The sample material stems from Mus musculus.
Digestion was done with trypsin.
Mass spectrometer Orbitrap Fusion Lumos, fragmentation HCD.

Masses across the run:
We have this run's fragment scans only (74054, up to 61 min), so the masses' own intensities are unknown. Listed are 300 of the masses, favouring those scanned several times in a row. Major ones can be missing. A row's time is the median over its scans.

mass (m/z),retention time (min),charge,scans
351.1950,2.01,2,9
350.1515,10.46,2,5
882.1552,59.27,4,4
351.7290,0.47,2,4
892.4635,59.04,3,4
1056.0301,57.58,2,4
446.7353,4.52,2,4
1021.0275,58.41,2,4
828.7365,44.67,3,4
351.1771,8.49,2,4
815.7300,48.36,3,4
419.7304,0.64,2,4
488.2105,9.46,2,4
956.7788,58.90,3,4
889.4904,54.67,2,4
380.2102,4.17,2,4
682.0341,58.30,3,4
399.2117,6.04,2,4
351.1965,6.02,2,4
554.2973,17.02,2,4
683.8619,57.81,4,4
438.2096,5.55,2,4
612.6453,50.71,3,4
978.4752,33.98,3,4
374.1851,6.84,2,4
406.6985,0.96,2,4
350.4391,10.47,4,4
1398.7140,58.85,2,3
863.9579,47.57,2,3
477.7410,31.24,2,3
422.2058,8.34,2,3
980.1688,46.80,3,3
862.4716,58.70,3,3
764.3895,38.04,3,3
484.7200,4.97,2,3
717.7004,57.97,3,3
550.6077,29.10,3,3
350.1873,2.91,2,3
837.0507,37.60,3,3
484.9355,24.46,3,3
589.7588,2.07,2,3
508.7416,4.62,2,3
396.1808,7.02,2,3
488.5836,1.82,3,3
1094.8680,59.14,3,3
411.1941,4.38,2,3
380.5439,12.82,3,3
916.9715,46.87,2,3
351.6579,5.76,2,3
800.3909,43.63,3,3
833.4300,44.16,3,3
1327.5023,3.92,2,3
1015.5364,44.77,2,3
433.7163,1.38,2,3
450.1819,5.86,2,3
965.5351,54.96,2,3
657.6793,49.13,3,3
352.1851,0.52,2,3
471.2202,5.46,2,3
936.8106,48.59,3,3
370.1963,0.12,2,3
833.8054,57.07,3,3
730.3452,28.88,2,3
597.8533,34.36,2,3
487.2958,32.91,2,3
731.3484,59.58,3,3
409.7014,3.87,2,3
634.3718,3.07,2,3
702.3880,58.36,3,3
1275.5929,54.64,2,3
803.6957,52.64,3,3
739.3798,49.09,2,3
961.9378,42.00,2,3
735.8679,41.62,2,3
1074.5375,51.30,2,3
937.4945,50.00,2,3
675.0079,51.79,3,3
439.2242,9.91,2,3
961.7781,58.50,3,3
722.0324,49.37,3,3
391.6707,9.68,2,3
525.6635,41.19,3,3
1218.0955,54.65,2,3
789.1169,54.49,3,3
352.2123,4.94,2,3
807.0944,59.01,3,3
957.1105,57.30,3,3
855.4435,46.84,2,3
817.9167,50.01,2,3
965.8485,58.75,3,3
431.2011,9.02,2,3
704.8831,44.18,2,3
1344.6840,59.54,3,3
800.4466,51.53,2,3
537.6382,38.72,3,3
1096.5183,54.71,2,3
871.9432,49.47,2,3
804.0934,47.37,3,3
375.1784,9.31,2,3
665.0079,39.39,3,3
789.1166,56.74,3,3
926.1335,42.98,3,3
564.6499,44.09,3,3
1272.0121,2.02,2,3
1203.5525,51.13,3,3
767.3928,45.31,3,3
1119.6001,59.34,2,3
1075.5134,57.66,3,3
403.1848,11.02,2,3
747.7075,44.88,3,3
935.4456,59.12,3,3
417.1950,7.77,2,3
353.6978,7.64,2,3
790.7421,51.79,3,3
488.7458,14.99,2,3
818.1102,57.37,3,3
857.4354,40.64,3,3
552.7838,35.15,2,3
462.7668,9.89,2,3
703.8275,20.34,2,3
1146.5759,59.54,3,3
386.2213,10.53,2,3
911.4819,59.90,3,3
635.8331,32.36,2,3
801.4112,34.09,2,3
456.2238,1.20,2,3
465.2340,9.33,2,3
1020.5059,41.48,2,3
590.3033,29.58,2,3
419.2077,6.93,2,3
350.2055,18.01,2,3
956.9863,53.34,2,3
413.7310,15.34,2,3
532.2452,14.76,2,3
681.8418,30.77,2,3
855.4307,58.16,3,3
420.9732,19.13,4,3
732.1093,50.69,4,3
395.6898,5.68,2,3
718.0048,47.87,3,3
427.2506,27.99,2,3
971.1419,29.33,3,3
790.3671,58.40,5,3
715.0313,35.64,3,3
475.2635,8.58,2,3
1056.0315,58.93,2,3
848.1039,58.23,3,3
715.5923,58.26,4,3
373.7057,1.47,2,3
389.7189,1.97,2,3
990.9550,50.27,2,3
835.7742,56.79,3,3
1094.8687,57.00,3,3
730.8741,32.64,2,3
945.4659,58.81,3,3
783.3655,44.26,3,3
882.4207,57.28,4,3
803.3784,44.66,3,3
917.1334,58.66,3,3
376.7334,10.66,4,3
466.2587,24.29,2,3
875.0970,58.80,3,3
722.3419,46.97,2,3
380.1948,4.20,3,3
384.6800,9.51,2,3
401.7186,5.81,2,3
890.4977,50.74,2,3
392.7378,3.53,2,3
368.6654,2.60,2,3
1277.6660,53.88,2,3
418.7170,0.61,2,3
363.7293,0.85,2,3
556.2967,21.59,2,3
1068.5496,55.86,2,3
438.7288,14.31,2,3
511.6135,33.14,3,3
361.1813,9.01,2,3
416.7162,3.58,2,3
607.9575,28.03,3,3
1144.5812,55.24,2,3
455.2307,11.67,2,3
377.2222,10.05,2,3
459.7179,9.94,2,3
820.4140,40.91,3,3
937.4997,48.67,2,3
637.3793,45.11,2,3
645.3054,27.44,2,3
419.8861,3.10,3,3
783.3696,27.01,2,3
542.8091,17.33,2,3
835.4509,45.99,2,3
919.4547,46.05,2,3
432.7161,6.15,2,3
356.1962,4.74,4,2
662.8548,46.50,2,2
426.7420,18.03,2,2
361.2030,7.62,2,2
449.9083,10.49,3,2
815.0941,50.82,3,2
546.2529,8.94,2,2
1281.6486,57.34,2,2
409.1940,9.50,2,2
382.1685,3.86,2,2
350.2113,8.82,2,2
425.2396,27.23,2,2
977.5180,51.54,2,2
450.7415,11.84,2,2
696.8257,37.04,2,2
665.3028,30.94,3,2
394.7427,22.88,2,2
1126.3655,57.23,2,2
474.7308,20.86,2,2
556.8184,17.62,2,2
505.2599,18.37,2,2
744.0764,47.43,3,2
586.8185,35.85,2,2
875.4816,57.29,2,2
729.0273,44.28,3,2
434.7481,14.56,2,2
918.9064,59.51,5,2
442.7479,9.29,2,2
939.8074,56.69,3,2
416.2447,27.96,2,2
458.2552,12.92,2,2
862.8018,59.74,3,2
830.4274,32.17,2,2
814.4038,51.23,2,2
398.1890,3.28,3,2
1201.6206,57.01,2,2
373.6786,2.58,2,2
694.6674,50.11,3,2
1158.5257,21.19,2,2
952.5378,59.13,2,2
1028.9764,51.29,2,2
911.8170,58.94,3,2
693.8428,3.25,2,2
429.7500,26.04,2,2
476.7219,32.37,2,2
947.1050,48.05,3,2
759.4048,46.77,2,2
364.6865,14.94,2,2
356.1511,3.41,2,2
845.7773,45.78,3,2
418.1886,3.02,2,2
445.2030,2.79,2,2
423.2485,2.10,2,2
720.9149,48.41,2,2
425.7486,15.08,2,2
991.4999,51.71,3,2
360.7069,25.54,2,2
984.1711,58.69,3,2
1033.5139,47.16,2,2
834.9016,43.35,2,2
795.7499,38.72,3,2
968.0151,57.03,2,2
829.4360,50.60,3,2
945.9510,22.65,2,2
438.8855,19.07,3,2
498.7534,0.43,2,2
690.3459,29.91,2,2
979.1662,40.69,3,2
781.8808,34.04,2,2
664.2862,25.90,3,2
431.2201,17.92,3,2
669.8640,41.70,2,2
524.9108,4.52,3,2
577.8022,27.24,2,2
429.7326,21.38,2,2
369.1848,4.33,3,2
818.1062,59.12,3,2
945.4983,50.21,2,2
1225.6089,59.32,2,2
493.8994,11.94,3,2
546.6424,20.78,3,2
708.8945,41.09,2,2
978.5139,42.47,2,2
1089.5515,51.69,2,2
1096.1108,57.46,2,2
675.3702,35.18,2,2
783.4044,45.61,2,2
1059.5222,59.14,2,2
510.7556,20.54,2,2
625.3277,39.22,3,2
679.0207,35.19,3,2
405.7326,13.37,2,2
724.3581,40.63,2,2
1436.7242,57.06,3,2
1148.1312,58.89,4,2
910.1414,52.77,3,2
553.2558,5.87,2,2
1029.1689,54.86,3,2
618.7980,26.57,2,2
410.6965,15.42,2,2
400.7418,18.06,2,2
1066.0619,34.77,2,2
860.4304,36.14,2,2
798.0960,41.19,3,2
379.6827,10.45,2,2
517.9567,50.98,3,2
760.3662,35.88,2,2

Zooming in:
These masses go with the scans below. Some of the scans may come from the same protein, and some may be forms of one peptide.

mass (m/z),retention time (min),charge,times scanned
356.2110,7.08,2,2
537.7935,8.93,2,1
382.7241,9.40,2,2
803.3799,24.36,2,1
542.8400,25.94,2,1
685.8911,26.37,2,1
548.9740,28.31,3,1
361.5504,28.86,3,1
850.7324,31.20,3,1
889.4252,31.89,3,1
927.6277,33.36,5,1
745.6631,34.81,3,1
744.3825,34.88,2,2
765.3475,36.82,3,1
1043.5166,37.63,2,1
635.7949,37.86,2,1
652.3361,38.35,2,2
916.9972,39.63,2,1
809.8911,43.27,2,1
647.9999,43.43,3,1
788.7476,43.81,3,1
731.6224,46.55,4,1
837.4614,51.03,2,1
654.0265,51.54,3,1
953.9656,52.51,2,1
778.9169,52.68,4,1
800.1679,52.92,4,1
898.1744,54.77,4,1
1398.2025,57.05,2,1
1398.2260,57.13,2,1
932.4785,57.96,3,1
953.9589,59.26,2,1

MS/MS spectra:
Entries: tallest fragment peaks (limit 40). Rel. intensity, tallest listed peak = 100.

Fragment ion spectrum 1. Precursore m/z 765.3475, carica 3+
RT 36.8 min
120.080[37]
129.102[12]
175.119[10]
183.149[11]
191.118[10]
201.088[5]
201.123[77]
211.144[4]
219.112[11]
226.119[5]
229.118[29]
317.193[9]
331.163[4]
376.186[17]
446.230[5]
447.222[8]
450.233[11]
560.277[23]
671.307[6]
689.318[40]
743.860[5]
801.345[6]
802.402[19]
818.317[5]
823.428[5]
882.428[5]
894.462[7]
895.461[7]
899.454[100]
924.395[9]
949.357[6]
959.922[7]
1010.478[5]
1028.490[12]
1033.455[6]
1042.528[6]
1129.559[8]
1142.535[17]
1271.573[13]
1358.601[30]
Sequences that fit: {"DIFAMDDKSENEPIENEAAR": "99%"}
Source protein: Succinate--CoA ligase [GDP-forming] subunit beta, mitochondrial (Suclg2, Q9Z2I8)
Annotated peaks: 899.454 -> y8 | 201.123 -> a2 | 689.318 -> y6 | 120.080 -> Imm-F | 1358.601 -> y12 | 229.118 -> b2 | 560.277 -> y5 | 802.402 -> y7 | 1142.535 -> y10 | 376.186 -> b3 | 1271.573 -> y11 | 1028.490 -> y9 | 450.233 -> y8^2+ | 183.149 -> int PI-CO | 219.112 -> int FA | 175.119 -> y1 | 191.118 -> int FA-CO | 924.395 -> y16^2+ | 317.193 -> y3 | 447.222 -> b4 | 959.922 -> y17^2+ | 1033.455 -> y18^2+ | 671.307 -> y6-H2O | 1010.478 -> y9-H2O | 446.230 -> y4 | 882.428 -> y8-NH3 | 201.088 -> int EA | 743.860 -> y13^2+ | 211.144 -> int PI

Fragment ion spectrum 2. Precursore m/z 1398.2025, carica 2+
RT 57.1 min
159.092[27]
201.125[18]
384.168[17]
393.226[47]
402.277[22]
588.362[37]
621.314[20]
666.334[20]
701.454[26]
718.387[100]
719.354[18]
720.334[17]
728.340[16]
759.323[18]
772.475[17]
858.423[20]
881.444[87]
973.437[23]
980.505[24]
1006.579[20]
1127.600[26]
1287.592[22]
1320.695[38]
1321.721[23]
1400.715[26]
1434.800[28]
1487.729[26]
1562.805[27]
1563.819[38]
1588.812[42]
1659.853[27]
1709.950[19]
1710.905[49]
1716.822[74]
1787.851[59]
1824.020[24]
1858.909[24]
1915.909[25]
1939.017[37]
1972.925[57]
Sequences that fit: {"AGWSLEDVDLFEINEAYAALSVAIAK": "90%"}
Source protein: a variant or close relative of Acetyl-CoA acetyltransferase, cytosolic (Acat2, Q8CAY6)
Annotated peaks: 1320.695 -> y13 | 1563.819 -> y15 iso1 | 588.362 -> y6 | 159.092 -> Imm-W | 1562.805 -> y15 | 701.454 -> y7 | 973.437 -> b9 | 402.277 -> y4 | 1006.579 -> y10 | 759.323 -> b7 | 201.125 -> y2-NH3 | 772.475 -> y8 | 384.168 -> b4-H2O

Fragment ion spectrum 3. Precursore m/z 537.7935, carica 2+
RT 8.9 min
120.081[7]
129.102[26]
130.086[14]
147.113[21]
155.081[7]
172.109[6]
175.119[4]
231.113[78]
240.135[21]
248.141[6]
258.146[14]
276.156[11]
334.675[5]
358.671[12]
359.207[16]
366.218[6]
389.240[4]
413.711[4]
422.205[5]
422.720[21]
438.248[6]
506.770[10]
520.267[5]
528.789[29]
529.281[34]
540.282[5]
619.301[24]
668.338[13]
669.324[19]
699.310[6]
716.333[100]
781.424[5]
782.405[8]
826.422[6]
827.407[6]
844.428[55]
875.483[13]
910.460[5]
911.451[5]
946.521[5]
Sequences that fit: {"QAAK(cam)TEIEK": "70%"}
Source protein: Proteasome subunit alpha type-3 (Psma3, O70435), if the peptide is right
Annotated peaks: 529.281 -> precursor-NH3^2+ | 528.789 -> precursor-H2O^2+ | 129.102 -> y1-H2O | 147.113 -> y1 | 669.324 -> b6-NH3 | 258.146 -> y2-H2O | 130.086 -> y1-NH3 | 875.483 -> y7 | 668.338 -> b6-H2O | 276.156 -> y2 | 782.405 -> b7-NH3 | 438.248 -> y7^2+ | 172.109 -> a2 | 334.675 -> b6-H2O^2+ | 946.521 -> y8 | 781.424 -> b7-H2O | 911.451 -> b8-NH3 | 910.460 -> b8-H2O | 540.282 -> b5-NH3 | 389.240 -> y3

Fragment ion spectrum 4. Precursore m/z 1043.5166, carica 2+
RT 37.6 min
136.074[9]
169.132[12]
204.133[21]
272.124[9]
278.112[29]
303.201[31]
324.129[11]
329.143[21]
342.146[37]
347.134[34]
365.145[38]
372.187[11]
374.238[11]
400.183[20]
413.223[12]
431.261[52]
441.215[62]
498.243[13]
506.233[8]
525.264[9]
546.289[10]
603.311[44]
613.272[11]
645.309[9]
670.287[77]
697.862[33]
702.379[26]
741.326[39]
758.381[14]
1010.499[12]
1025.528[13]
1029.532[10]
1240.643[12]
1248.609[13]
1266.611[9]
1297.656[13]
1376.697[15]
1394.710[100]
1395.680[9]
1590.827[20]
Sequences that fit: {"YNSMPVPGPNGTILMETHK": "90%"}
Source protein: High affinity copper uptake protein 1 (Slc31a1, Q8K211)
Annotated peaks: 1394.710 -> y13 | 365.145 -> b3 | 347.134 -> b3-H2O | 697.862 -> y13^2+ | 278.112 -> b2 | 1590.827 -> y15 | 1376.697 -> y13-H2O | 758.381 -> y6 | 1297.656 -> y12 | 1240.643 -> y11 | 1029.532 -> y9 | 136.074 -> Imm-Y | 645.309 -> y5

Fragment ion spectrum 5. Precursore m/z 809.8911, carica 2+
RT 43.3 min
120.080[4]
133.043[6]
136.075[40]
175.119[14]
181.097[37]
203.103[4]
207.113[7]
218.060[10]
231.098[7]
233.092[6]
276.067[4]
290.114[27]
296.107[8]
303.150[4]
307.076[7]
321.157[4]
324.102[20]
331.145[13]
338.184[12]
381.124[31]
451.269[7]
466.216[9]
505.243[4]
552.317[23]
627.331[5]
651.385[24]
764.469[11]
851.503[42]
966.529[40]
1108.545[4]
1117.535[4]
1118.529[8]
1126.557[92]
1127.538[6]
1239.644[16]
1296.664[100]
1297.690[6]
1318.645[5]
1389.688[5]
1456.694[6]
Sequences that fit: {"TEASIDDFIHSVER": "90%"}
Source protein: ABC-type organic anion transporter ABCA8B (Abca8b, Q8K440)
Annotated peaks: 175.119 -> y1 | 231.098 -> b2 | 627.331 -> y5 | 1117.535 -> y9 | 203.103 -> a2 | 120.080 -> Imm-F
Looks chimeric with: YC(cam)GLC(cam)DSIVTIYR, 2+, precursor 810.38. Ions: 324.102 -> b2 | 338.184 -> y2 | 381.124 -> b3 | 451.269 -> y3 | 552.317 -> y4 | 651.385 -> y5 | 764.469 -> y6 | 851.503 -> y7 | 966.529 -> y8 | 1126.557 -> y9 | 1239.644 -> y10 | 1296.664 -> y11 | 1456.694 -> y12

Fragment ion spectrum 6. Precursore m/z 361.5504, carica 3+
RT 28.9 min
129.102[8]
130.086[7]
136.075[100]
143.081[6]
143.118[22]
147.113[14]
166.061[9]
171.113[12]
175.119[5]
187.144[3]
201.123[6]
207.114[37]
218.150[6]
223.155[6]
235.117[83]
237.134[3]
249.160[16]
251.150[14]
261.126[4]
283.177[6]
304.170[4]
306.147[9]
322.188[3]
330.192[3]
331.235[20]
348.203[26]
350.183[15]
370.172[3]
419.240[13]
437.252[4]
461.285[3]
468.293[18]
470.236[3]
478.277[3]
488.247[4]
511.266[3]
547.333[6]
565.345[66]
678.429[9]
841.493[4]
Sequences that fit: {"VAAYIPHLAK": "99%"}
Source protein: Glutaminase liver isoform, mitochondrial (Gls2, Q571F8)
Annotated peaks: 136.075 -> Imm-Y | 235.117 -> int PH | 565.345 -> y5 | 348.203 -> int IPH | 143.118 -> a2 | 331.235 -> y3 | 468.293 -> y4 | 251.150 -> int HL | 147.113 -> y1 | 419.240 -> int PHLA | 171.113 -> b2 | 306.147 -> int AAY | 678.429 -> y6 | 129.102 -> y1-H2O | 130.086 -> y1-NH3 | 223.155 -> int HL-CO | 283.177 -> y5^2+ | 201.123 -> y2-NH3 | 218.150 -> y2 | 143.081 -> int AA | 841.493 -> y7 | 322.188 -> int HLA | 461.285 -> int IPHL | 511.266 -> int YIPH

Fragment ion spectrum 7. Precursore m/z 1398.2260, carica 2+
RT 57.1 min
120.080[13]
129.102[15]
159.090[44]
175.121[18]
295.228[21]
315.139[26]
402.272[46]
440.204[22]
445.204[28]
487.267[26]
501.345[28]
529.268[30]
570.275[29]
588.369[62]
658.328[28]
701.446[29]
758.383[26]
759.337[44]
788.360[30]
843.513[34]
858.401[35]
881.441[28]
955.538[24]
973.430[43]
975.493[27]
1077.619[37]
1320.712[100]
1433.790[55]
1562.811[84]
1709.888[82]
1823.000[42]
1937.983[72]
Same precursor as scan 2 and at about the same time. The peaks in common include scan 2's b7, b9, y4, y6, y7 and y13.
Sequences that fit: {"AGWSLEDVDLFEINEAYAALSVAIAK": "90%"}
Source protein: a variant or close relative of Acetyl-CoA acetyltransferase, cytosolic (Acat2, Q8CAY6)
Annotated peaks: 1320.712 -> y13 | 1709.888 -> y16 | 588.369 -> y6 | 1433.790 -> y14 | 402.272 -> y4 | 159.090 -> Imm-W | 759.337 -> b7 | 973.430 -> b9 | 1823.000 -> y17 | 1077.619 -> y11 | 858.401 -> b8 | 701.446 -> y7 | 501.345 -> y5 | 129.102 -> y1-H2O | 120.080 -> Imm-F

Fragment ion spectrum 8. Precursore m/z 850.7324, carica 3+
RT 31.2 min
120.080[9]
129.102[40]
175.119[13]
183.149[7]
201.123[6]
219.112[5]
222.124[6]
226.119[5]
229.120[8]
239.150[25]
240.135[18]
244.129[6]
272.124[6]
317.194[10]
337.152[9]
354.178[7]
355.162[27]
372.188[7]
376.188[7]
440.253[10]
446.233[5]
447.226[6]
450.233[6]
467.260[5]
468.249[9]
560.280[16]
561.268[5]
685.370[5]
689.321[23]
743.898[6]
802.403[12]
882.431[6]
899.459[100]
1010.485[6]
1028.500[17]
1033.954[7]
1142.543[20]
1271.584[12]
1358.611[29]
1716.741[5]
Relative to scan 1, this peptide measures about 256.15 Da heavier. Shared peaks include that scan's y6, y7, y8, y8^2+, y9, y10, y11 and y12.
Sequences that fit: {"QKDIFAMDDKSENEPIENEAAR": "99%"}
Source protein: Succinate--CoA ligase [GDP-forming] subunit beta, mitochondrial (Suclg2, Q9Z2I8)
Annotated peaks: 899.459 -> y8 | 1358.611 -> y12 | 355.162 -> b3-NH3 | 239.150 -> b2-H2O | 689.321 -> y6 | 1142.543 -> y10 | 240.135 -> b2-NH3 | 1028.500 -> y9 | 560.280 -> y5 | 175.119 -> y1 | 1271.584 -> y11 | 802.403 -> y7 | 317.194 -> y3 | 120.080 -> b2-H2O^2+ | 468.249 -> b4-NH3 | 229.120 -> int DI | 376.188 -> int DIF | 372.188 -> b3 | 354.178 -> b3-H2O | 1010.485 -> y9-H2O | 882.431 -> y8-NH3 | 450.233 -> y8^2+ | 201.123 -> int DI-CO | 244.129 -> int KD | 447.226 -> int DIFA | 272.124 -> int EAA | 219.112 -> int FA | 685.370 -> b6-H2O | 467.260 -> b4-H2O | 446.233 -> y4

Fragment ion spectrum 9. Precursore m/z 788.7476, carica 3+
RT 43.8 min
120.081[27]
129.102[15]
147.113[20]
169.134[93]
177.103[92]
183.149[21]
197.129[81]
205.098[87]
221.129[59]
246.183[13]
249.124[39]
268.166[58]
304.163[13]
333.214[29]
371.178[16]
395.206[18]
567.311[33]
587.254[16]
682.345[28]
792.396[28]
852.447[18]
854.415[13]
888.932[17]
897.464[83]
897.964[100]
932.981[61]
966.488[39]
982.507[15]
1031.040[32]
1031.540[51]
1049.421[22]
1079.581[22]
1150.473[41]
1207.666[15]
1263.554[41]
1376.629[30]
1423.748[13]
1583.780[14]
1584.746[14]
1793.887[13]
Sequences that fit: {"GFVPVAPIC(cam)TDKINAVDYASVK": "99%"}
Source protein: Putative protein-lysine deacylase ABHD14B (Abhd14b, Q8VCR7)
Annotated peaks: 897.964 -> y16^2+ iso1 | 169.134 -> int VP-CO | 177.103 -> a2 | 205.098 -> b2 | 897.464 -> y16^2+ | 197.129 -> int VP | 932.981 -> y17^2+ | 268.166 -> int PVA | 1031.540 -> y19^2+ iso1 | 966.488 -> y9 | 567.311 -> y5 | 1031.040 -> y19^2+ | 333.214 -> y3 | 792.396 -> y14^2+ | 682.345 -> y6 | 120.081 -> Imm-F | 1079.581 -> y10 | 147.113 -> y1 | 852.447 -> y8 | 888.932 -> y16-NH3^2+ | 371.178 -> int PIC(cam) | 587.254 -> int PIC(cam)TD | 1207.666 -> y11 | 129.102 -> y1-H2O | 982.507 -> y18^2+ | 1583.780 -> y14 | 1423.748 -> y13 | 246.183 -> y2 | 1793.887 -> y16 | 304.163 -> b3
Looks chimeric with: TFLLDGDEVIITGHC(cam)QGDGYR, 3+, precursor 789.38. Ions: 249.124 -> b2 | 395.206 -> y3 | 1049.421 -> y9 | 1150.473 -> y10 | 1263.554 -> y11

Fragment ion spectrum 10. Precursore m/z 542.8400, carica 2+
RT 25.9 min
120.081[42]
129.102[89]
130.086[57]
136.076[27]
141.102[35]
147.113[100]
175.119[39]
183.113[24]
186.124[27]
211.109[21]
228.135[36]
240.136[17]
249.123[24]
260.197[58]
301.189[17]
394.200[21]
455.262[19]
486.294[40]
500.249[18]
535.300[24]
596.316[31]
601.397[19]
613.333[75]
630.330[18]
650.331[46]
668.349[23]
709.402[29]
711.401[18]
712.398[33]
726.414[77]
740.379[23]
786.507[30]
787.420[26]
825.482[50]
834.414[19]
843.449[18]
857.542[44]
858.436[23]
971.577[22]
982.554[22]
Sequences that fit: {"LNAK(cam)EIVLK": "75%"}
Source protein: Succinate--CoA ligase [GDP-forming] subunit beta, mitochondrial (Suclg2, Q9Z2I8), if the peptide is right
Annotated peaks: 147.113 -> y1 | 129.102 -> y1-H2O | 726.414 -> b6 | 613.333 -> b5 | 260.197 -> y2 | 130.086 -> y1-NH3 | 825.482 -> b7 | 857.542 -> y7 | 486.294 -> y8^2+ | 228.135 -> b2 | 786.507 -> y6 | 709.402 -> b6-NH3 | 971.577 -> y8 | 211.109 -> b2-NH3 | 601.397 -> y5 | 500.249 -> int NAK(cam)E

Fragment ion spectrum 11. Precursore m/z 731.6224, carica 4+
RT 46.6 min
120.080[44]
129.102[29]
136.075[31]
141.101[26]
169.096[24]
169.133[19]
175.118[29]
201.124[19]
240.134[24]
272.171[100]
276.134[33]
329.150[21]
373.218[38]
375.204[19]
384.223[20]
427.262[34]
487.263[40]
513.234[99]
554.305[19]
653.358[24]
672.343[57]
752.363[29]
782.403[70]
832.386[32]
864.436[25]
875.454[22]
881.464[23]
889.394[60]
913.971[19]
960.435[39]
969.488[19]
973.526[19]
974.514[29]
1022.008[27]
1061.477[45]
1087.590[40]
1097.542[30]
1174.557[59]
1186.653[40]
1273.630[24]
Sequences that fit: {"AK(cam)VAPEEVSEVIFGHVLTAGC(cam)GQNPTR": "65%", "(cam)-AKVAPEEVSEVIFGHVLTAGC(cam)GQNPTR": "5%"}
The peaks do not settle the modification site.
Source protein: Acetyl-CoA acetyltransferase, cytosolic (Acat2, Q8CAY6), if the peptide is right
Annotated peaks (top candidate): 782.403 -> b7 | 889.394 -> y8 | 1174.557 -> y11 | 672.343 -> y6 | 1061.477 -> y10 | 120.080 -> b2-H2O^2+ | 487.263 -> y4 | 960.435 -> y9 | 373.218 -> y3 | 427.262 -> b4 | 1097.542 -> b10 | 175.118 -> y1 | 1022.008 -> y19^2+ | 141.101 -> int AP-CO | 864.436 -> y16^2+ | 653.358 -> b6 | 240.134 -> b2-NH3 | 169.096 -> int AP | 1273.630 -> y12 | 881.464 -> b8 | 875.454 -> b16^2+ | 973.526 -> b18-H2O^2+ | 969.488 -> y18-H2O^2+ | 913.971 -> y17^2+

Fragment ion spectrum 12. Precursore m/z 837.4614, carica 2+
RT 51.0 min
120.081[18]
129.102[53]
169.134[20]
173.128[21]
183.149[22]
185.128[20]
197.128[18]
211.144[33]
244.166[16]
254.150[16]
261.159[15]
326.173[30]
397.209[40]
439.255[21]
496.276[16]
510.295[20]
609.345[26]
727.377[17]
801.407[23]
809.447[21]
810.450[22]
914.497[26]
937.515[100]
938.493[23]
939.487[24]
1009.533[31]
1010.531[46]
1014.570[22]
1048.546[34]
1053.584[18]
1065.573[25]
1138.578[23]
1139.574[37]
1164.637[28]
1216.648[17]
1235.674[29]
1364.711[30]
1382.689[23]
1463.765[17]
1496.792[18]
Sequences that fit: {"LPVEAVQPLSQAFFK": "90%"}
Source protein: ABC-type organic anion transporter ABCA8B (Abca8b, Q8K440)
Annotated peaks: 937.515 -> y8 | 129.102 -> y1-H2O | 397.209 -> int PVEA | 1048.546 -> y9-NH3 | 211.144 -> b2 | 1364.711 -> y12 | 326.173 -> int PVE | 1235.674 -> y11 | 1164.637 -> y10 | 609.345 -> y11-H2O^2+ | 1065.573 -> y9 | 183.149 -> a2 | 439.255 -> b4 | 169.134 -> int PV-CO | 510.295 -> b5 | 120.081 -> Imm-F | 197.128 -> int PV | 1216.648 -> b12-NH3 | 727.377 -> y6 | 496.276 -> int PVEAV

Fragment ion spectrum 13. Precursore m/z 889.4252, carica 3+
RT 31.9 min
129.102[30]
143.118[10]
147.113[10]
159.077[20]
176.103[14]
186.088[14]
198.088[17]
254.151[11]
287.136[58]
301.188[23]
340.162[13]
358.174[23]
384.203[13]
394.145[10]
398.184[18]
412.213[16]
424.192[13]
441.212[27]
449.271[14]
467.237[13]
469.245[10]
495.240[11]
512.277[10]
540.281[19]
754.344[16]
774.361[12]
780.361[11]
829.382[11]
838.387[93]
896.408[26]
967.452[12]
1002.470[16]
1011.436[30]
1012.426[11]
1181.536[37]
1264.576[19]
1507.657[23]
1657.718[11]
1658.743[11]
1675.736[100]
Sequences that fit: no reliable match

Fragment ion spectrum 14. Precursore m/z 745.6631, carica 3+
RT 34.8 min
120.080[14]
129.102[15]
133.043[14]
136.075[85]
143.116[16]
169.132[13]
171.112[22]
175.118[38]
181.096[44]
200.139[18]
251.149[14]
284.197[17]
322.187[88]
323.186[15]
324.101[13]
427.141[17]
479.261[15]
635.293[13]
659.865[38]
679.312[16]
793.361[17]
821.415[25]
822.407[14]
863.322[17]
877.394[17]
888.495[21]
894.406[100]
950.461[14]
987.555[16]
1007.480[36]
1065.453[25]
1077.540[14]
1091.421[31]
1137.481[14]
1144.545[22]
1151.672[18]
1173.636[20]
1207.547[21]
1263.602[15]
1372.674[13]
Sequences that fit: {"YC(cam)C(cam)EHLLDHITNNQDFR": "99%"}
Source protein: Protein phosphatase 1A (Ppm1a, P49443)
Annotated peaks: 894.406 -> y7 | 322.187 -> y2 | 136.075 -> Imm-Y | 175.118 -> y1 | 1007.480 -> y8 | 1091.421 -> b8 | 1144.545 -> y9 | 863.322 -> b6 | 427.141 -> int C(cam)EH | 793.361 -> y6 | 877.394 -> y7-NH3 | 679.312 -> y5 | 479.261 -> int HLLD | 120.080 -> Imm-F | 251.149 -> int HL | 133.043 -> Imm-C(cam) | 1372.674 -> y11 | 324.101 -> b2

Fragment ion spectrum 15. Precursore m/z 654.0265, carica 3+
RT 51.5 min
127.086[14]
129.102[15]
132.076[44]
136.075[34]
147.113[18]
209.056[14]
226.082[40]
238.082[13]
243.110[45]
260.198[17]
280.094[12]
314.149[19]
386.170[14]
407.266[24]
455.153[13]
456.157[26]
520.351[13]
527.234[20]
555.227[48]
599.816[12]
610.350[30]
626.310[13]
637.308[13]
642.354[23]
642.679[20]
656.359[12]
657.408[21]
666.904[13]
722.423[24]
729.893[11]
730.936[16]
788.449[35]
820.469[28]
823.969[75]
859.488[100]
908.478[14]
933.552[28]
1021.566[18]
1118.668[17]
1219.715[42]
Sequences that fit: {"NQAADQITK(cam)LYHLFLK": "90%"}
Source protein: Succinate--CoA ligase [GDP-forming] subunit beta, mitochondrial (Suclg2, Q9Z2I8)
Annotated peaks: 859.488 -> y14^2+ | 823.969 -> y13^2+ | 243.110 -> b2 | 1219.715 -> y9 | 226.082 -> b2-NH3 | 788.449 -> y12^2+ | 136.075 -> Imm-Y | 933.552 -> y7 | 820.469 -> y6 | 407.266 -> y3 | 722.423 -> y11-NH3^2+ | 657.408 -> y5 | 314.149 -> b3 | 147.113 -> y1 | 260.198 -> y2 | 1118.668 -> y8 | 730.936 -> y11^2+ | 129.102 -> y1-H2O | 386.170 -> int QAAD | 520.351 -> y4 | 666.904 -> y10^2+

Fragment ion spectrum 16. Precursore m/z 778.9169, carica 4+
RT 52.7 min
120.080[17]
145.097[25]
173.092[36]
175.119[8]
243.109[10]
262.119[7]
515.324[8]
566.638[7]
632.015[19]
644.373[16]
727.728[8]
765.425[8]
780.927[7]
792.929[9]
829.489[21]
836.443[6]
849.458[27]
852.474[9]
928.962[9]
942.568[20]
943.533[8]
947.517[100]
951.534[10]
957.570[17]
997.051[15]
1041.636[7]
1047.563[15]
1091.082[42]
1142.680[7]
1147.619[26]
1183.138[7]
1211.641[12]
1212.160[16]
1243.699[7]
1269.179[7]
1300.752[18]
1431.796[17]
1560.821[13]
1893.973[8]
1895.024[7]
Sequences that fit: {"TAIGSFNGALSTVPVHEMGTTVIK(cam)EVLQR": "90%"}
Source protein: Acetyl-CoA acetyltransferase, cytosolic (Acat2, Q8CAY6)
Annotated peaks: 947.517 -> y16^2+ | 1091.082 -> y19^2+ | 173.092 -> b2 | 849.458 -> y14^2+ | 1147.619 -> y20^2+ | 145.097 -> a2 | 829.489 -> y6 | 942.568 -> y7 | 632.015 -> y16^3+ | 1300.752 -> y11 | 120.080 -> Imm-F | 1431.796 -> y12 | 644.373 -> y5 | 997.051 -> y17^2+ | 1047.563 -> y18^2+ | 1560.821 -> y13 | 1211.641 -> y22^2+ | 243.109 -> int NGA | 765.425 -> y20^3+ | 727.728 -> y19^3+ | 515.324 -> y4 | 175.119 -> y1 | 1041.636 -> y8 | 1142.680 -> y9 | 780.927 -> y13^2+ | 566.638 -> y14^3+ | 262.119 -> int FN | 1183.138 -> y21^2+

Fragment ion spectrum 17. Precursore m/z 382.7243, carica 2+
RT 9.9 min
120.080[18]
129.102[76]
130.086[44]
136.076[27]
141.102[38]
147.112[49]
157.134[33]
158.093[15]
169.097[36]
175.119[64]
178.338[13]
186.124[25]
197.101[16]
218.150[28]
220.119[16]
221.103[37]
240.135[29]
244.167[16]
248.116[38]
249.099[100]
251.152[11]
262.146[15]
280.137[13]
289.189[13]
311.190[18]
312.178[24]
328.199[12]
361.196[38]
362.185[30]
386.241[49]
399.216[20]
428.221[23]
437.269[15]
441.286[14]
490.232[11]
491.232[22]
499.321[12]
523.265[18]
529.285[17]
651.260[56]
Sequences that fit: {"QHIPAAK": "99%"}
Source protein: ABC-type organic anion transporter ABCA8B (Abca8b, Q8K440)
Annotated peaks: 249.099 -> b2-NH3 | 129.102 -> y1-H2O | 147.112 -> y1 | 386.241 -> y4 | 130.086 -> y1-NH3 | 248.116 -> b2-H2O | 361.196 -> b3-H2O | 362.185 -> b3-NH3 | 240.135 -> int PAA | 218.150 -> y2 | 529.285 -> b5-H2O | 289.189 -> y3 | 499.321 -> y5

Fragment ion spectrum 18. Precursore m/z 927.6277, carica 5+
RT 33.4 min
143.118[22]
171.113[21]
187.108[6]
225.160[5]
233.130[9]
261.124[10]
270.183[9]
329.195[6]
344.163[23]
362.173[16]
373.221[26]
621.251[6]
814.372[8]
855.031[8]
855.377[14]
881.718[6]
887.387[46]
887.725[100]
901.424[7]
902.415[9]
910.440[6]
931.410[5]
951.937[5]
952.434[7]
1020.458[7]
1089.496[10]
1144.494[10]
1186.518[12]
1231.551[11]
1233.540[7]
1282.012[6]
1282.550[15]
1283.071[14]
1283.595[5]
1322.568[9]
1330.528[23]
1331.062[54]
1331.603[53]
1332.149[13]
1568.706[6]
Sequences that fit: no confident match

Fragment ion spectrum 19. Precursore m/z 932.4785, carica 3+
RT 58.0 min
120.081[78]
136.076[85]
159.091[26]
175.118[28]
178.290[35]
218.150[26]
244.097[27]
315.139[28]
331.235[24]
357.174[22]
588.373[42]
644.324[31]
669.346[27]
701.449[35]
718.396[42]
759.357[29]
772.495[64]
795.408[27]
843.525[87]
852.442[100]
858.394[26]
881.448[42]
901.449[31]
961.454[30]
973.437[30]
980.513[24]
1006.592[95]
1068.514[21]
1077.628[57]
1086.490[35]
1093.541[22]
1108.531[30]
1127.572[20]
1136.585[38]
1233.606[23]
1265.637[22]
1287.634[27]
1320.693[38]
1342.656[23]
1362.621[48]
Same neutral mass as scan 2, in a different charge state. Shared peaks include that scan's b9, y6, y7, y10 and y13.
Sequences that fit: {"AGWSLEDVDLFEINEAYAALSVAIAK": "99%"}
Source protein: a variant or close relative of Acetyl-CoA acetyltransferase, cytosolic (Acat2, Q8CAY6)
Annotated peaks: 1006.592 -> y10 | 843.525 -> y9 | 136.076 -> Imm-Y | 120.081 -> Imm-F | 772.495 -> y8 | 1077.628 -> y11 | 1362.621 -> b12 | 588.373 -> y6 | 1320.693 -> y13 | 1086.490 -> b10 | 701.449 -> y7 | 973.437 -> b9 | 858.394 -> b8 | 218.150 -> y2 | 159.091 -> Imm-W | 331.235 -> y3 | 357.174 -> int EIN | 1068.514 -> b10-H2O

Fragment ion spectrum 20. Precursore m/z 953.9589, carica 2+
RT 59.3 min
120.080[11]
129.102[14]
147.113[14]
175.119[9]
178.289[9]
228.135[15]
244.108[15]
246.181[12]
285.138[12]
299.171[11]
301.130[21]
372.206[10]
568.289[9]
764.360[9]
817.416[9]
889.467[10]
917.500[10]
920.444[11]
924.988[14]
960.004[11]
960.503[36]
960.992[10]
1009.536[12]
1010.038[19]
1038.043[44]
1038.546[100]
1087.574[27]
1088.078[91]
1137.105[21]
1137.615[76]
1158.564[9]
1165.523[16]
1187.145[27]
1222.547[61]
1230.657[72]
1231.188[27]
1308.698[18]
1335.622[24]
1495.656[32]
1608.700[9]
Sequences that fit: {"GVAALC(cam)IGGGMGVAMC(cam)VQR": "99%"}
Source protein: Acetyl-CoA acetyltransferase, cytosolic (Acat2, Q8CAY6)
Annotated peaks: 1222.547 -> y12 | 1495.656 -> y14 | 1335.622 -> y13 | 1165.523 -> y11 | 228.135 -> b3 | 129.102 -> a2 | 920.444 -> y8 | 299.171 -> b4 | 175.119 -> y1 | 764.360 -> y6

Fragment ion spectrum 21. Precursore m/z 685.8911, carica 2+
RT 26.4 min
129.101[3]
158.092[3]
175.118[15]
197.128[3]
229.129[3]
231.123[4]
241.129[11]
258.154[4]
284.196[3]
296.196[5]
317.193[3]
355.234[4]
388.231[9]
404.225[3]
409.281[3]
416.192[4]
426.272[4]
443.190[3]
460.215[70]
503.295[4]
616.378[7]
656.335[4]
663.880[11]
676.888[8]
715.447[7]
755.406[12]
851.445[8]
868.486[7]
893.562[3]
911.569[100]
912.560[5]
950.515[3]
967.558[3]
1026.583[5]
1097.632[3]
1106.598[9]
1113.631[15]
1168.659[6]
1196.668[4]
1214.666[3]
Sequences that fit: {"TRSDPVVIVSAAR": "99%"}
Source protein: a variant or close relative of Acetyl-CoA acetyltransferase, cytosolic (Acat2, Q8CAY6)
Annotated peaks: 911.569 -> y9 | 460.215 -> b4 | 1113.631 -> y11 | 175.118 -> y1 | 755.406 -> b7 | 241.129 -> b2-NH3 | 676.888 -> precursor-H2O^2+ | 616.378 -> y6 | 715.447 -> y7 | 868.486 -> b8 | 296.196 -> int PVV | 656.335 -> b6 | 1196.668 -> b12 | 503.295 -> y5 | 258.154 -> b2 | 443.190 -> b4-NH3 | 229.129 -> y2-NH3 | 317.193 -> y3 | 158.092 -> y1-NH3 | 893.562 -> y9-H2O | 197.128 -> int PV | 967.558 -> b9 | 409.281 -> int PVVI | 404.225 -> y4

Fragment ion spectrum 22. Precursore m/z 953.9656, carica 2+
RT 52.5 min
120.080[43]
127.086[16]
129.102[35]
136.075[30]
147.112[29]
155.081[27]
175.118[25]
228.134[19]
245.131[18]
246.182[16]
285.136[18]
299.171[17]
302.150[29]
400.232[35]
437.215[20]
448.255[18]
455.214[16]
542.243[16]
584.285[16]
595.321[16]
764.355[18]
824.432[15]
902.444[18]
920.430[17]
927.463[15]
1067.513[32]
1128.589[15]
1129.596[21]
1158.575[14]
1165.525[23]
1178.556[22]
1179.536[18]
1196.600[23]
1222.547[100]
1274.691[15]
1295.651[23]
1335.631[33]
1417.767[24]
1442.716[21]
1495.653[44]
Same precursor as scan 20, but 7 min earlier. The peaks in common include scan 20's b3, b4, y1, y6, y11, y12, y13 and y14.
Sequences that fit: {"GVAALC(cam)IGGGMGVAMC(cam)VQR": "90%"}
Source protein: Acetyl-CoA acetyltransferase, cytosolic (Acat2, Q8CAY6)
Annotated peaks: 1222.547 -> y12 | 1495.653 -> y14 | 129.102 -> a2 | 1335.631 -> y13 | 175.118 -> y1 | 1196.600 -> b14-H2O | 1165.525 -> y11 | 228.134 -> b3 | 764.355 -> y6 | 299.171 -> b4
Looks chimeric with: GPFYFVQGADTQFGLMK, 2+, precursor 953.46. Ions: 147.112 -> y1 | 155.081 -> b2 | 302.150 -> b3 | 448.255 -> y4 | 824.432 -> y7 | 1067.513 -> y10

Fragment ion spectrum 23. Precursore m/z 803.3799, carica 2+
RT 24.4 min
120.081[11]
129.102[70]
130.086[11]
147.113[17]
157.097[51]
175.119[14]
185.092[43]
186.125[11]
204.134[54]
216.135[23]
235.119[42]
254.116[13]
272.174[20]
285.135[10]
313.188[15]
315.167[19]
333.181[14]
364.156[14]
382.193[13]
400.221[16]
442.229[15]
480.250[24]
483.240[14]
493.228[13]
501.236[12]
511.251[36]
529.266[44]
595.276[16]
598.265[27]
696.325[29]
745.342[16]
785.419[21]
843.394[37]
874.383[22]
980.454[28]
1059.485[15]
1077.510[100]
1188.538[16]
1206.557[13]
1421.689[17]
Sequences that fit: {"SPSKEPHFTDFEGK": "99%"}
Source protein: Sodium-coupled neutral amino acid transporter 3 (Slc38a3, Q9DCP2)
Annotated peaks: 1077.510 -> y9 | 129.102 -> y1-H2O | 204.134 -> y2 | 157.097 -> a2 | 529.266 -> b5 | 185.092 -> b2 | 235.119 -> int PH | 843.394 -> y7 | 511.251 -> b5-H2O | 696.325 -> y6 | 980.454 -> y8 | 598.265 -> int PHFTD | 480.250 -> y4 | 216.135 -> int SK | 315.167 -> y3-H2O | 1421.689 -> y12 | 147.113 -> y1 | 400.221 -> b4 | 595.276 -> y5 | 1188.538 -> y10-H2O | 1059.485 -> y9-H2O | 313.188 -> int PSK | 364.156 -> int FTD | 483.240 -> int PHFT | 333.181 -> y3 | 382.193 -> b7^2+ | 1206.557 -> y10 | 254.116 -> b3-H2O | 130.086 -> y1-NH3 | 186.125 -> y2-H2O | 120.081 -> Imm-F | 285.135 -> int HF

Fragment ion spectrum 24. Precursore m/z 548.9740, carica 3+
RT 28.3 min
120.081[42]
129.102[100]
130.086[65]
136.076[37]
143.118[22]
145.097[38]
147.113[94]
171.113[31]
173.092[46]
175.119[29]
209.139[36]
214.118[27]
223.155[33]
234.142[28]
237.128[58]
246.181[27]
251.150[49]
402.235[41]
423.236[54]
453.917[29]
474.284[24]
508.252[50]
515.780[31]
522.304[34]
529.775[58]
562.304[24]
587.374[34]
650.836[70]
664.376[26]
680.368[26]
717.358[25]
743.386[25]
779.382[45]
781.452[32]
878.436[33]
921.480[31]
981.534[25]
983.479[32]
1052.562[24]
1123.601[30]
Sequences that fit: {"TALHVAAAEGHIEVVK": "99%"}
Source protein: Glutaminase liver isoform, mitochondrial (Gls2, Q571F8)
Annotated peaks: 129.102 -> y1-H2O | 147.113 -> y1 | 650.836 -> b13^2+ | 130.086 -> y1-NH3 | 529.775 -> b11^2+ | 423.236 -> b4 | 251.150 -> int LH | 173.092 -> b2 | 145.097 -> a2 | 587.374 -> y5 | 522.304 -> b5 | 223.155 -> int LH-CO | 781.452 -> y7 | 921.480 -> b10 | 171.113 -> int VA | 1123.601 -> y11 | 453.917 -> y13^3+ | 214.118 -> int AAA | 246.181 -> y2 | 664.376 -> b7 | 680.368 -> y13^2+ | 981.534 -> y9 | 1052.562 -> y10 | 562.304 -> y11^2+ | 474.284 -> y4 | 143.118 -> int VA-CO

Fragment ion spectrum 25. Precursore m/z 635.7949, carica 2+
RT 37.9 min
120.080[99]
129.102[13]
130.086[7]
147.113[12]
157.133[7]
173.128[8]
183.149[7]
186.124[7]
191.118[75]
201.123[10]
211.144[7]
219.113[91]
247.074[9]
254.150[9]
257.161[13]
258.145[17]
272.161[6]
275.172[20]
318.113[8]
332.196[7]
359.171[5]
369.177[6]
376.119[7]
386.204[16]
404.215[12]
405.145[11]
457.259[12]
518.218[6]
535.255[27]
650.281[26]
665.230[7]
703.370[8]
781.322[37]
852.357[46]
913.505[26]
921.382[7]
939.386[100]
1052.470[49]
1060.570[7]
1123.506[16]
Sequences that fit: {"FALSAMDMEQK": "99%"}
Source protein: Glutaminase liver isoform, mitochondrial (Gls2, Q571F8)
Annotated peaks: 939.386 -> y8 | 120.080 -> Imm-F | 219.113 -> b2 | 191.118 -> a2 | 1052.470 -> y9 | 852.357 -> y7 | 781.322 -> y6 | 535.255 -> y4 | 650.281 -> y5 | 275.172 -> y2 | 258.145 -> y2-NH3 | 1123.506 -> y10 | 386.204 -> y3-H2O | 129.102 -> y1-H2O | 257.161 -> y2-H2O | 147.113 -> y1 | 404.215 -> y3 | 405.145 -> int SAMD | 201.123 -> int LS | 247.074 -> int MD | 254.150 -> int ALS-H2O | 173.128 -> int LS-CO | 318.113 -> int AMD | 921.382 -> y8-H2O | 376.119 -> int DME | 332.196 -> b3 | 130.086 -> y1-NH3 | 272.161 -> int ALS

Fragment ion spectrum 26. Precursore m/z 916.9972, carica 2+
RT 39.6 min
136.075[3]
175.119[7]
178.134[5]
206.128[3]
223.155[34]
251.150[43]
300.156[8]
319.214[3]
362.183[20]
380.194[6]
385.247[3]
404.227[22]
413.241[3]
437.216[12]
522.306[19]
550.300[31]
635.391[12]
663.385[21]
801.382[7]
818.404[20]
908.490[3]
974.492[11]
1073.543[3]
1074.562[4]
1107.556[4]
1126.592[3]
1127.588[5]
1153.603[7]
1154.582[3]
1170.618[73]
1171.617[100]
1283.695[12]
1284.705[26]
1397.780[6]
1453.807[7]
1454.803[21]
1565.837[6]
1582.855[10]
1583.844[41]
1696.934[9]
Sequences that fit: {"HLEGLLPVGVPTTDTQR": "99%"}
Source protein: Sodium-coupled neutral amino acid transporter 3 (Slc38a3, Q9DCP2)
Annotated peaks: 1171.617 -> y11 iso1 | 1170.618 -> y11 | 251.150 -> b2 | 223.155 -> a2 | 550.300 -> b5 | 404.227 -> y3 | 663.385 -> b6 | 818.404 -> y7 | 362.183 -> b3-H2O | 522.306 -> a5 | 1283.695 -> y12 | 635.391 -> a6 | 437.216 -> b4 | 974.492 -> y9 | 1582.855 -> y15 | 300.156 -> int LEG | 801.382 -> y7-NH3 | 1453.807 -> y14 | 175.119 -> y1 | 380.194 -> b3 | 413.241 -> int LEGL | 908.490 -> precursor-NH3^2+

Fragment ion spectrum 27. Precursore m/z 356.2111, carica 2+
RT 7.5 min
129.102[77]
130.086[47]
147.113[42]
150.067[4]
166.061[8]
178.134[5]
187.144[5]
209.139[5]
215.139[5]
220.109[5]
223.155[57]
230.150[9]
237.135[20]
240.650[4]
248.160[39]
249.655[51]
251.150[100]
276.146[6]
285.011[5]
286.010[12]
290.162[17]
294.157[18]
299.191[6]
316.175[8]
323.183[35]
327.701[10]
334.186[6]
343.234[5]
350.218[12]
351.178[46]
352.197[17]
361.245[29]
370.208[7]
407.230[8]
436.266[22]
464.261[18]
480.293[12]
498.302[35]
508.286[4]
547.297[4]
Sequences that fit: {"GGVHLTK": "99%"}
Source protein: Succinate--CoA ligase [GDP-forming] subunit beta, mitochondrial (Suclg2, Q9Z2I8)
Annotated peaks: 251.150 -> int HL | 129.102 -> y1-H2O | 223.155 -> int HL-CO | 249.655 -> y4^2+ | 130.086 -> y1-NH3 | 351.178 -> b4 | 147.113 -> y1 | 248.160 -> y2 | 498.302 -> y4 | 323.183 -> a4 | 361.245 -> y3 | 436.266 -> a5 | 237.135 -> int VH | 294.157 -> int GVH | 464.261 -> b5 | 352.197 -> int HLT | 350.218 -> int VHL | 480.293 -> y4-H2O | 327.701 -> y6^2+ | 230.150 -> y2-H2O | 334.186 -> int HLT-H2O | 299.191 -> y5^2+ | 187.144 -> int LT-CO | 215.139 -> int LT | 209.139 -> int VH-CO | 343.234 -> y3-H2O | 240.650 -> y4-H2O^2+ | 547.297 -> b6-H2O

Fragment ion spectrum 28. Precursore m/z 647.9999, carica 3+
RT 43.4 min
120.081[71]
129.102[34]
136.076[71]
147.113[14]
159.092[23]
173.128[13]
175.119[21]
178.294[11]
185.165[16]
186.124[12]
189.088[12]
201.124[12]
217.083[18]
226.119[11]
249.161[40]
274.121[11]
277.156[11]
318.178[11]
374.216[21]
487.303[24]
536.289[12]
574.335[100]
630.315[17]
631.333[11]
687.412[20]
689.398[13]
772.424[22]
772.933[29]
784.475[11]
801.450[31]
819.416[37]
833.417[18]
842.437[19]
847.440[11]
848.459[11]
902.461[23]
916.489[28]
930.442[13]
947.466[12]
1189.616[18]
Sequences that fit: {"LYSEFLGK(cam)QPWFAGNK": "40%"}
Source protein: Glutathione S-transferase Mu 2 (Gstm2, P15626), if the peptide is right
Annotated peaks: 136.076 -> Imm-Y | 120.081 -> Imm-F | 249.161 -> a2 | 819.416 -> y7 | 129.102 -> y1-H2O | 159.092 -> Imm-W | 833.417 -> y14^2+ | 1189.616 -> y10 | 147.113 -> y1 | 930.442 -> y8-NH3 | 947.466 -> y8 | 536.289 -> y5 | 277.156 -> b2 | 318.178 -> y3

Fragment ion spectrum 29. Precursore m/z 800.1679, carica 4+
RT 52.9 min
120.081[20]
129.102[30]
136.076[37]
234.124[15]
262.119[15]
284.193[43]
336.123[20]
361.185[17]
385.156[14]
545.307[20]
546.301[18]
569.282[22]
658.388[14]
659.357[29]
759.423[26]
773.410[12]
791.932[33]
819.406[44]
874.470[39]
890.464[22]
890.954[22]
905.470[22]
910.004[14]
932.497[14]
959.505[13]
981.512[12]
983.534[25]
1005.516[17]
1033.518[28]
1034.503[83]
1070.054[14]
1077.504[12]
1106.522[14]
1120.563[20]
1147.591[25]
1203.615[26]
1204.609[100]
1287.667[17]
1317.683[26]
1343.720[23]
Sequences that fit: {"IPFC(cam)LQSC(cam)VKPLTYAISVSTLGTDYVHK": "60%"}
Source protein: Glutaminase liver isoform, mitochondrial (Gls2, Q571F8), if the peptide is right
Annotated peaks: 819.406 -> y7 | 136.076 -> Imm-Y | 129.102 -> y1-H2O | 1033.518 -> y9 | 1317.683 -> b24-H2O^2+ | 120.081 -> Imm-F | 1120.563 -> y10 | 546.301 -> y4 | 932.497 -> y8 | 981.512 -> b17-NH3^2+

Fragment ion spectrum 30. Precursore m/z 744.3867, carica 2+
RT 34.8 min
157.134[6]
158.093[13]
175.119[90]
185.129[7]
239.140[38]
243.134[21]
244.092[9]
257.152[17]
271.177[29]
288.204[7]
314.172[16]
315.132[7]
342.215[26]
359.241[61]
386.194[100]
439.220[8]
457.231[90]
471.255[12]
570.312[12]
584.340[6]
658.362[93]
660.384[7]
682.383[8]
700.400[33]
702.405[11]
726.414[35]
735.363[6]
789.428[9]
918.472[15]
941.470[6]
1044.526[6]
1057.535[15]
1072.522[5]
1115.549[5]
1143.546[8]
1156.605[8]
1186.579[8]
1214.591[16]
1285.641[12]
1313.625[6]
Sequences that fit: {"GDAAVREELMAAVR": "99%"}
Source protein: 26S proteasome non-ATPase regulatory subunit 6 (Psmd6, Q99JI4)
Annotated peaks: 658.362 -> y12^2+ | 175.119 -> y1 | 1214.591 -> b12 | 918.472 -> y8 | 158.093 -> y1-NH3 | 244.092 -> b3 | 789.428 -> y7 | 1156.605 -> y10-NH3 | 1143.546 -> b11 | 660.384 -> y6 | 315.132 -> b4 | 941.470 -> b9 | 1115.549 -> a11

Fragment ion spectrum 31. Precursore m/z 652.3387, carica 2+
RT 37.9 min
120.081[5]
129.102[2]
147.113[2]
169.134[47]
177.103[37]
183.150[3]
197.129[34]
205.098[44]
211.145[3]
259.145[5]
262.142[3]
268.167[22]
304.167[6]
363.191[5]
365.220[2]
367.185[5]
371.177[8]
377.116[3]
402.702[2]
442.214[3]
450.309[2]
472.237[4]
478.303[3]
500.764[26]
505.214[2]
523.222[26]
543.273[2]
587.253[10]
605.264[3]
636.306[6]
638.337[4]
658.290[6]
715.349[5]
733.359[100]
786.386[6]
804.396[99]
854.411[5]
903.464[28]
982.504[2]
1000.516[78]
Compared with scan 9, this peptide measures about 1060.56 Da lighter. Shared peaks include that scan's b2, b3 and y1. Shifted by that mass, divided by the ion's charge: that scan's y13 to 363.191 (y3 here), y14 to 523.222 (y4 here), y16^2+ to 367.185 (y6^2+ here), y17^2+ to 402.702 (y7^2+ here), y19^2+ to 500.764 (y9^2+ here).
Sequences that fit: {"GFVPVAPIC(cam)TDK": "99%"}
Source protein: Putative protein-lysine deacylase ABHD14B (Abhd14b, Q8VCR7)
Annotated peaks: 733.359 -> y6 | 804.396 -> y7 | 1000.516 -> y9 | 169.134 -> int VP-CO | 205.098 -> b2 | 177.103 -> a2 | 197.129 -> int VP | 903.464 -> y8 | 523.222 -> y4 | 500.764 -> y9^2+ | 268.167 -> int PVA | 587.253 -> int PIC(cam)TD | 371.177 -> int PIC(cam) | 786.386 -> y7-H2O | 636.306 -> y5 | 304.167 -> b3 | 363.191 -> y3 | 120.081 -> Imm-F | 715.349 -> y6-H2O | 367.185 -> y6^2+ | 638.337 -> int PVAPIC(cam) | 377.116 -> int C(cam)TD | 442.214 -> int APIC(cam) | 478.303 -> int PVAPI | 183.150 -> int PI-CO | 262.142 -> y2 | 211.145 -> int PI | 982.504 -> y9-H2O | 365.220 -> int PVAP | 147.113 -> y1 | 402.702 -> y7^2+ | 505.214 -> y4-H2O | 129.102 -> y1-H2O

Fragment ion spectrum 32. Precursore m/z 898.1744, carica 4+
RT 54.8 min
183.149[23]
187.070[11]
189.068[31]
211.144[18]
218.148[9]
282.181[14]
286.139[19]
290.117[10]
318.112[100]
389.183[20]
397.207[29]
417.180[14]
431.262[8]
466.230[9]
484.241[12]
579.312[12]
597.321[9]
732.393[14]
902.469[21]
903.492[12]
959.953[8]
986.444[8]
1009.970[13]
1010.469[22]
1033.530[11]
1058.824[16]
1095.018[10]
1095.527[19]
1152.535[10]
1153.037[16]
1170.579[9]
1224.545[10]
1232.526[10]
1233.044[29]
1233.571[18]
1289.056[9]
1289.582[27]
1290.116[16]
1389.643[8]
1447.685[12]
Sequences that fit: {"MGEVPLADSILC(cam)DGLTDAFHNYHMGITAENVAK": "90%"}
Source protein: Acetyl-CoA acetyltransferase, cytosolic (Acat2, Q8CAY6)
Annotated peaks: 318.112 -> b3 | 189.068 -> b2 | 397.207 -> int PLAD | 1010.469 -> y18^2+ iso1 | 389.183 -> a4 | 286.139 -> int GEV | 1095.527 -> y20^2+ iso1 | 1153.037 -> y21^2+ iso1 | 282.181 -> int PLA | 417.180 -> b4 | 732.393 -> y7 | 1009.970 -> y18^2+ | 1447.685 -> y13 | 484.241 -> int PLADS | 1033.530 -> y10 | 1095.018 -> y20^2+ | 1152.535 -> y21^2+ | 290.117 -> a3 | 597.321 -> int PLADSI | 1170.579 -> y11 | 218.148 -> y2 | 431.262 -> y4

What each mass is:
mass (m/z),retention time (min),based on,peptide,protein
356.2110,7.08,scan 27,GGVHLTK,Suclg2
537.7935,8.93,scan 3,QAAK(cam)TEIEK (uncertain),"Psma3, if the peptide is right"
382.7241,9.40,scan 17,QHIPAAK,Abca8b
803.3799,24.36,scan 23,SPSKEPHFTDFEGK,Slc38a3
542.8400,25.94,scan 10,LNAK(cam)EIVLK (uncertain),"Suclg2, if the peptide is right"
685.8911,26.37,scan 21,TRSDPVVIVSAAR,a variant or close relative of Acat2
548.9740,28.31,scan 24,TALHVAAAEGHIEVVK,Gls2
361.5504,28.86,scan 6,VAAYIPHLAK,Gls2
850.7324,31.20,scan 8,QKDIFAMDDKSENEPIENEAAR,Suclg2
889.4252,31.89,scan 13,unknown,-
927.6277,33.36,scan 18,unknown,-
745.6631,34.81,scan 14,YC(cam)C(cam)EHLLDHITNNQDFR,Ppm1a
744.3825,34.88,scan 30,GDAAVREELMAAVR,Psmd6
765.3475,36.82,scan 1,DIFAMDDKSENEPIENEAAR,Suclg2
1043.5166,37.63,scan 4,YNSMPVPGPNGTILMETHK,Slc31a1
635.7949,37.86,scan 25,FALSAMDMEQK,Gls2
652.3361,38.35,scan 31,GFVPVAPIC(cam)TDK,Abhd14b
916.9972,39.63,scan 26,HLEGLLPVGVPTTDTQR,Slc38a3
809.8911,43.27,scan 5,TEASIDDFIHSVER,Abca8b
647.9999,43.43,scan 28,LYSEFLGK(cam)QPWFAGNK (only a guess),"Gstm2, if the peptide is right"
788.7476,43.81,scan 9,GFVPVAPIC(cam)TDKINAVDYASVK,Abhd14b
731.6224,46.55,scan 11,AK(cam)VAPEEVSEVIFGHVLTAGC(cam)GQNPTR (uncertain),"Acat2, if the peptide is right"
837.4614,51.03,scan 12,LPVEAVQPLSQAFFK,Abca8b
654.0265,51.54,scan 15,NQAADQITK(cam)LYHLFLK,Suclg2
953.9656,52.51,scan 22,GVAALC(cam)IGGGMGVAMC(cam)VQR,Acat2
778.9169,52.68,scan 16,TAIGSFNGALSTVPVHEMGTTVIK(cam)EVLQR,Acat2
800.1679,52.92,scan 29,IPFC(cam)LQSC(cam)VKPLTYAISVSTLGTDYVHK (uncertain),"Gls2, if the peptide is right"
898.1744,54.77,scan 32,MGEVPLADSILC(cam)DGLTDAFHNYHMGITAENVAK,Acat2
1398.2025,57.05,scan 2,AGWSLEDVDLFEINEAYAALSVAIAK,a variant or close relative of Acat2
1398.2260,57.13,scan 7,AGWSLEDVDLFEINEAYAALSVAIAK,a variant or close relative of Acat2
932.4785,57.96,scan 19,AGWSLEDVDLFEINEAYAALSVAIAK,a variant or close relative of Acat2
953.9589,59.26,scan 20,GVAALC(cam)IGGGMGVAMC(cam)VQR,Acat2

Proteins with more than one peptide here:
- Scans 1, 8, 15 and 27: 4 peptides of Succinate--CoA ligase [GDP-forming] subunit beta, mitochondrial (Suclg2, Q9Z2I8). These scans cover residues 103-109, 220-235 and 271-292 of its 433 residues. Scan 10 may belong here too.
- Scans 2, 7, 16, 19, 20, 21, 22 and 32: 5 peptides of Acetyl-CoA acetyltransferase, cytosolic (Acat2, Q8CAY6) or of its close relatives. Scan 11 may belong here too.
- Scans 5, 12 and 17: 3 peptides of ABC-type organic anion transporter ABCA8B (Abca8b, Q8K440). These scans cover residues 730-736, 919-932 and 1551-1565 of its 1620 residues.
- Scans 6, 24 and 25: 3 peptides of Glutaminase liver isoform, mitochondrial (Gls2, Q571F8). These scans cover residues 179-188, 505-515 and 521-536 of its 602 residues. Scan 29 may belong here too.
- Scans 9 and 31: 2 peptides of Putative protein-lysine deacylase ABHD14B (Abhd14b, Q8VCR7). These scans cover residues 130-151 of its 210 residues.
- Scans 23 and 26: 2 peptides of Sodium-coupled neutral amino acid transporter 3 (Slc38a3, Q9DCP2). These scans cover residues 18-34 and 51-64 of its 505 residues.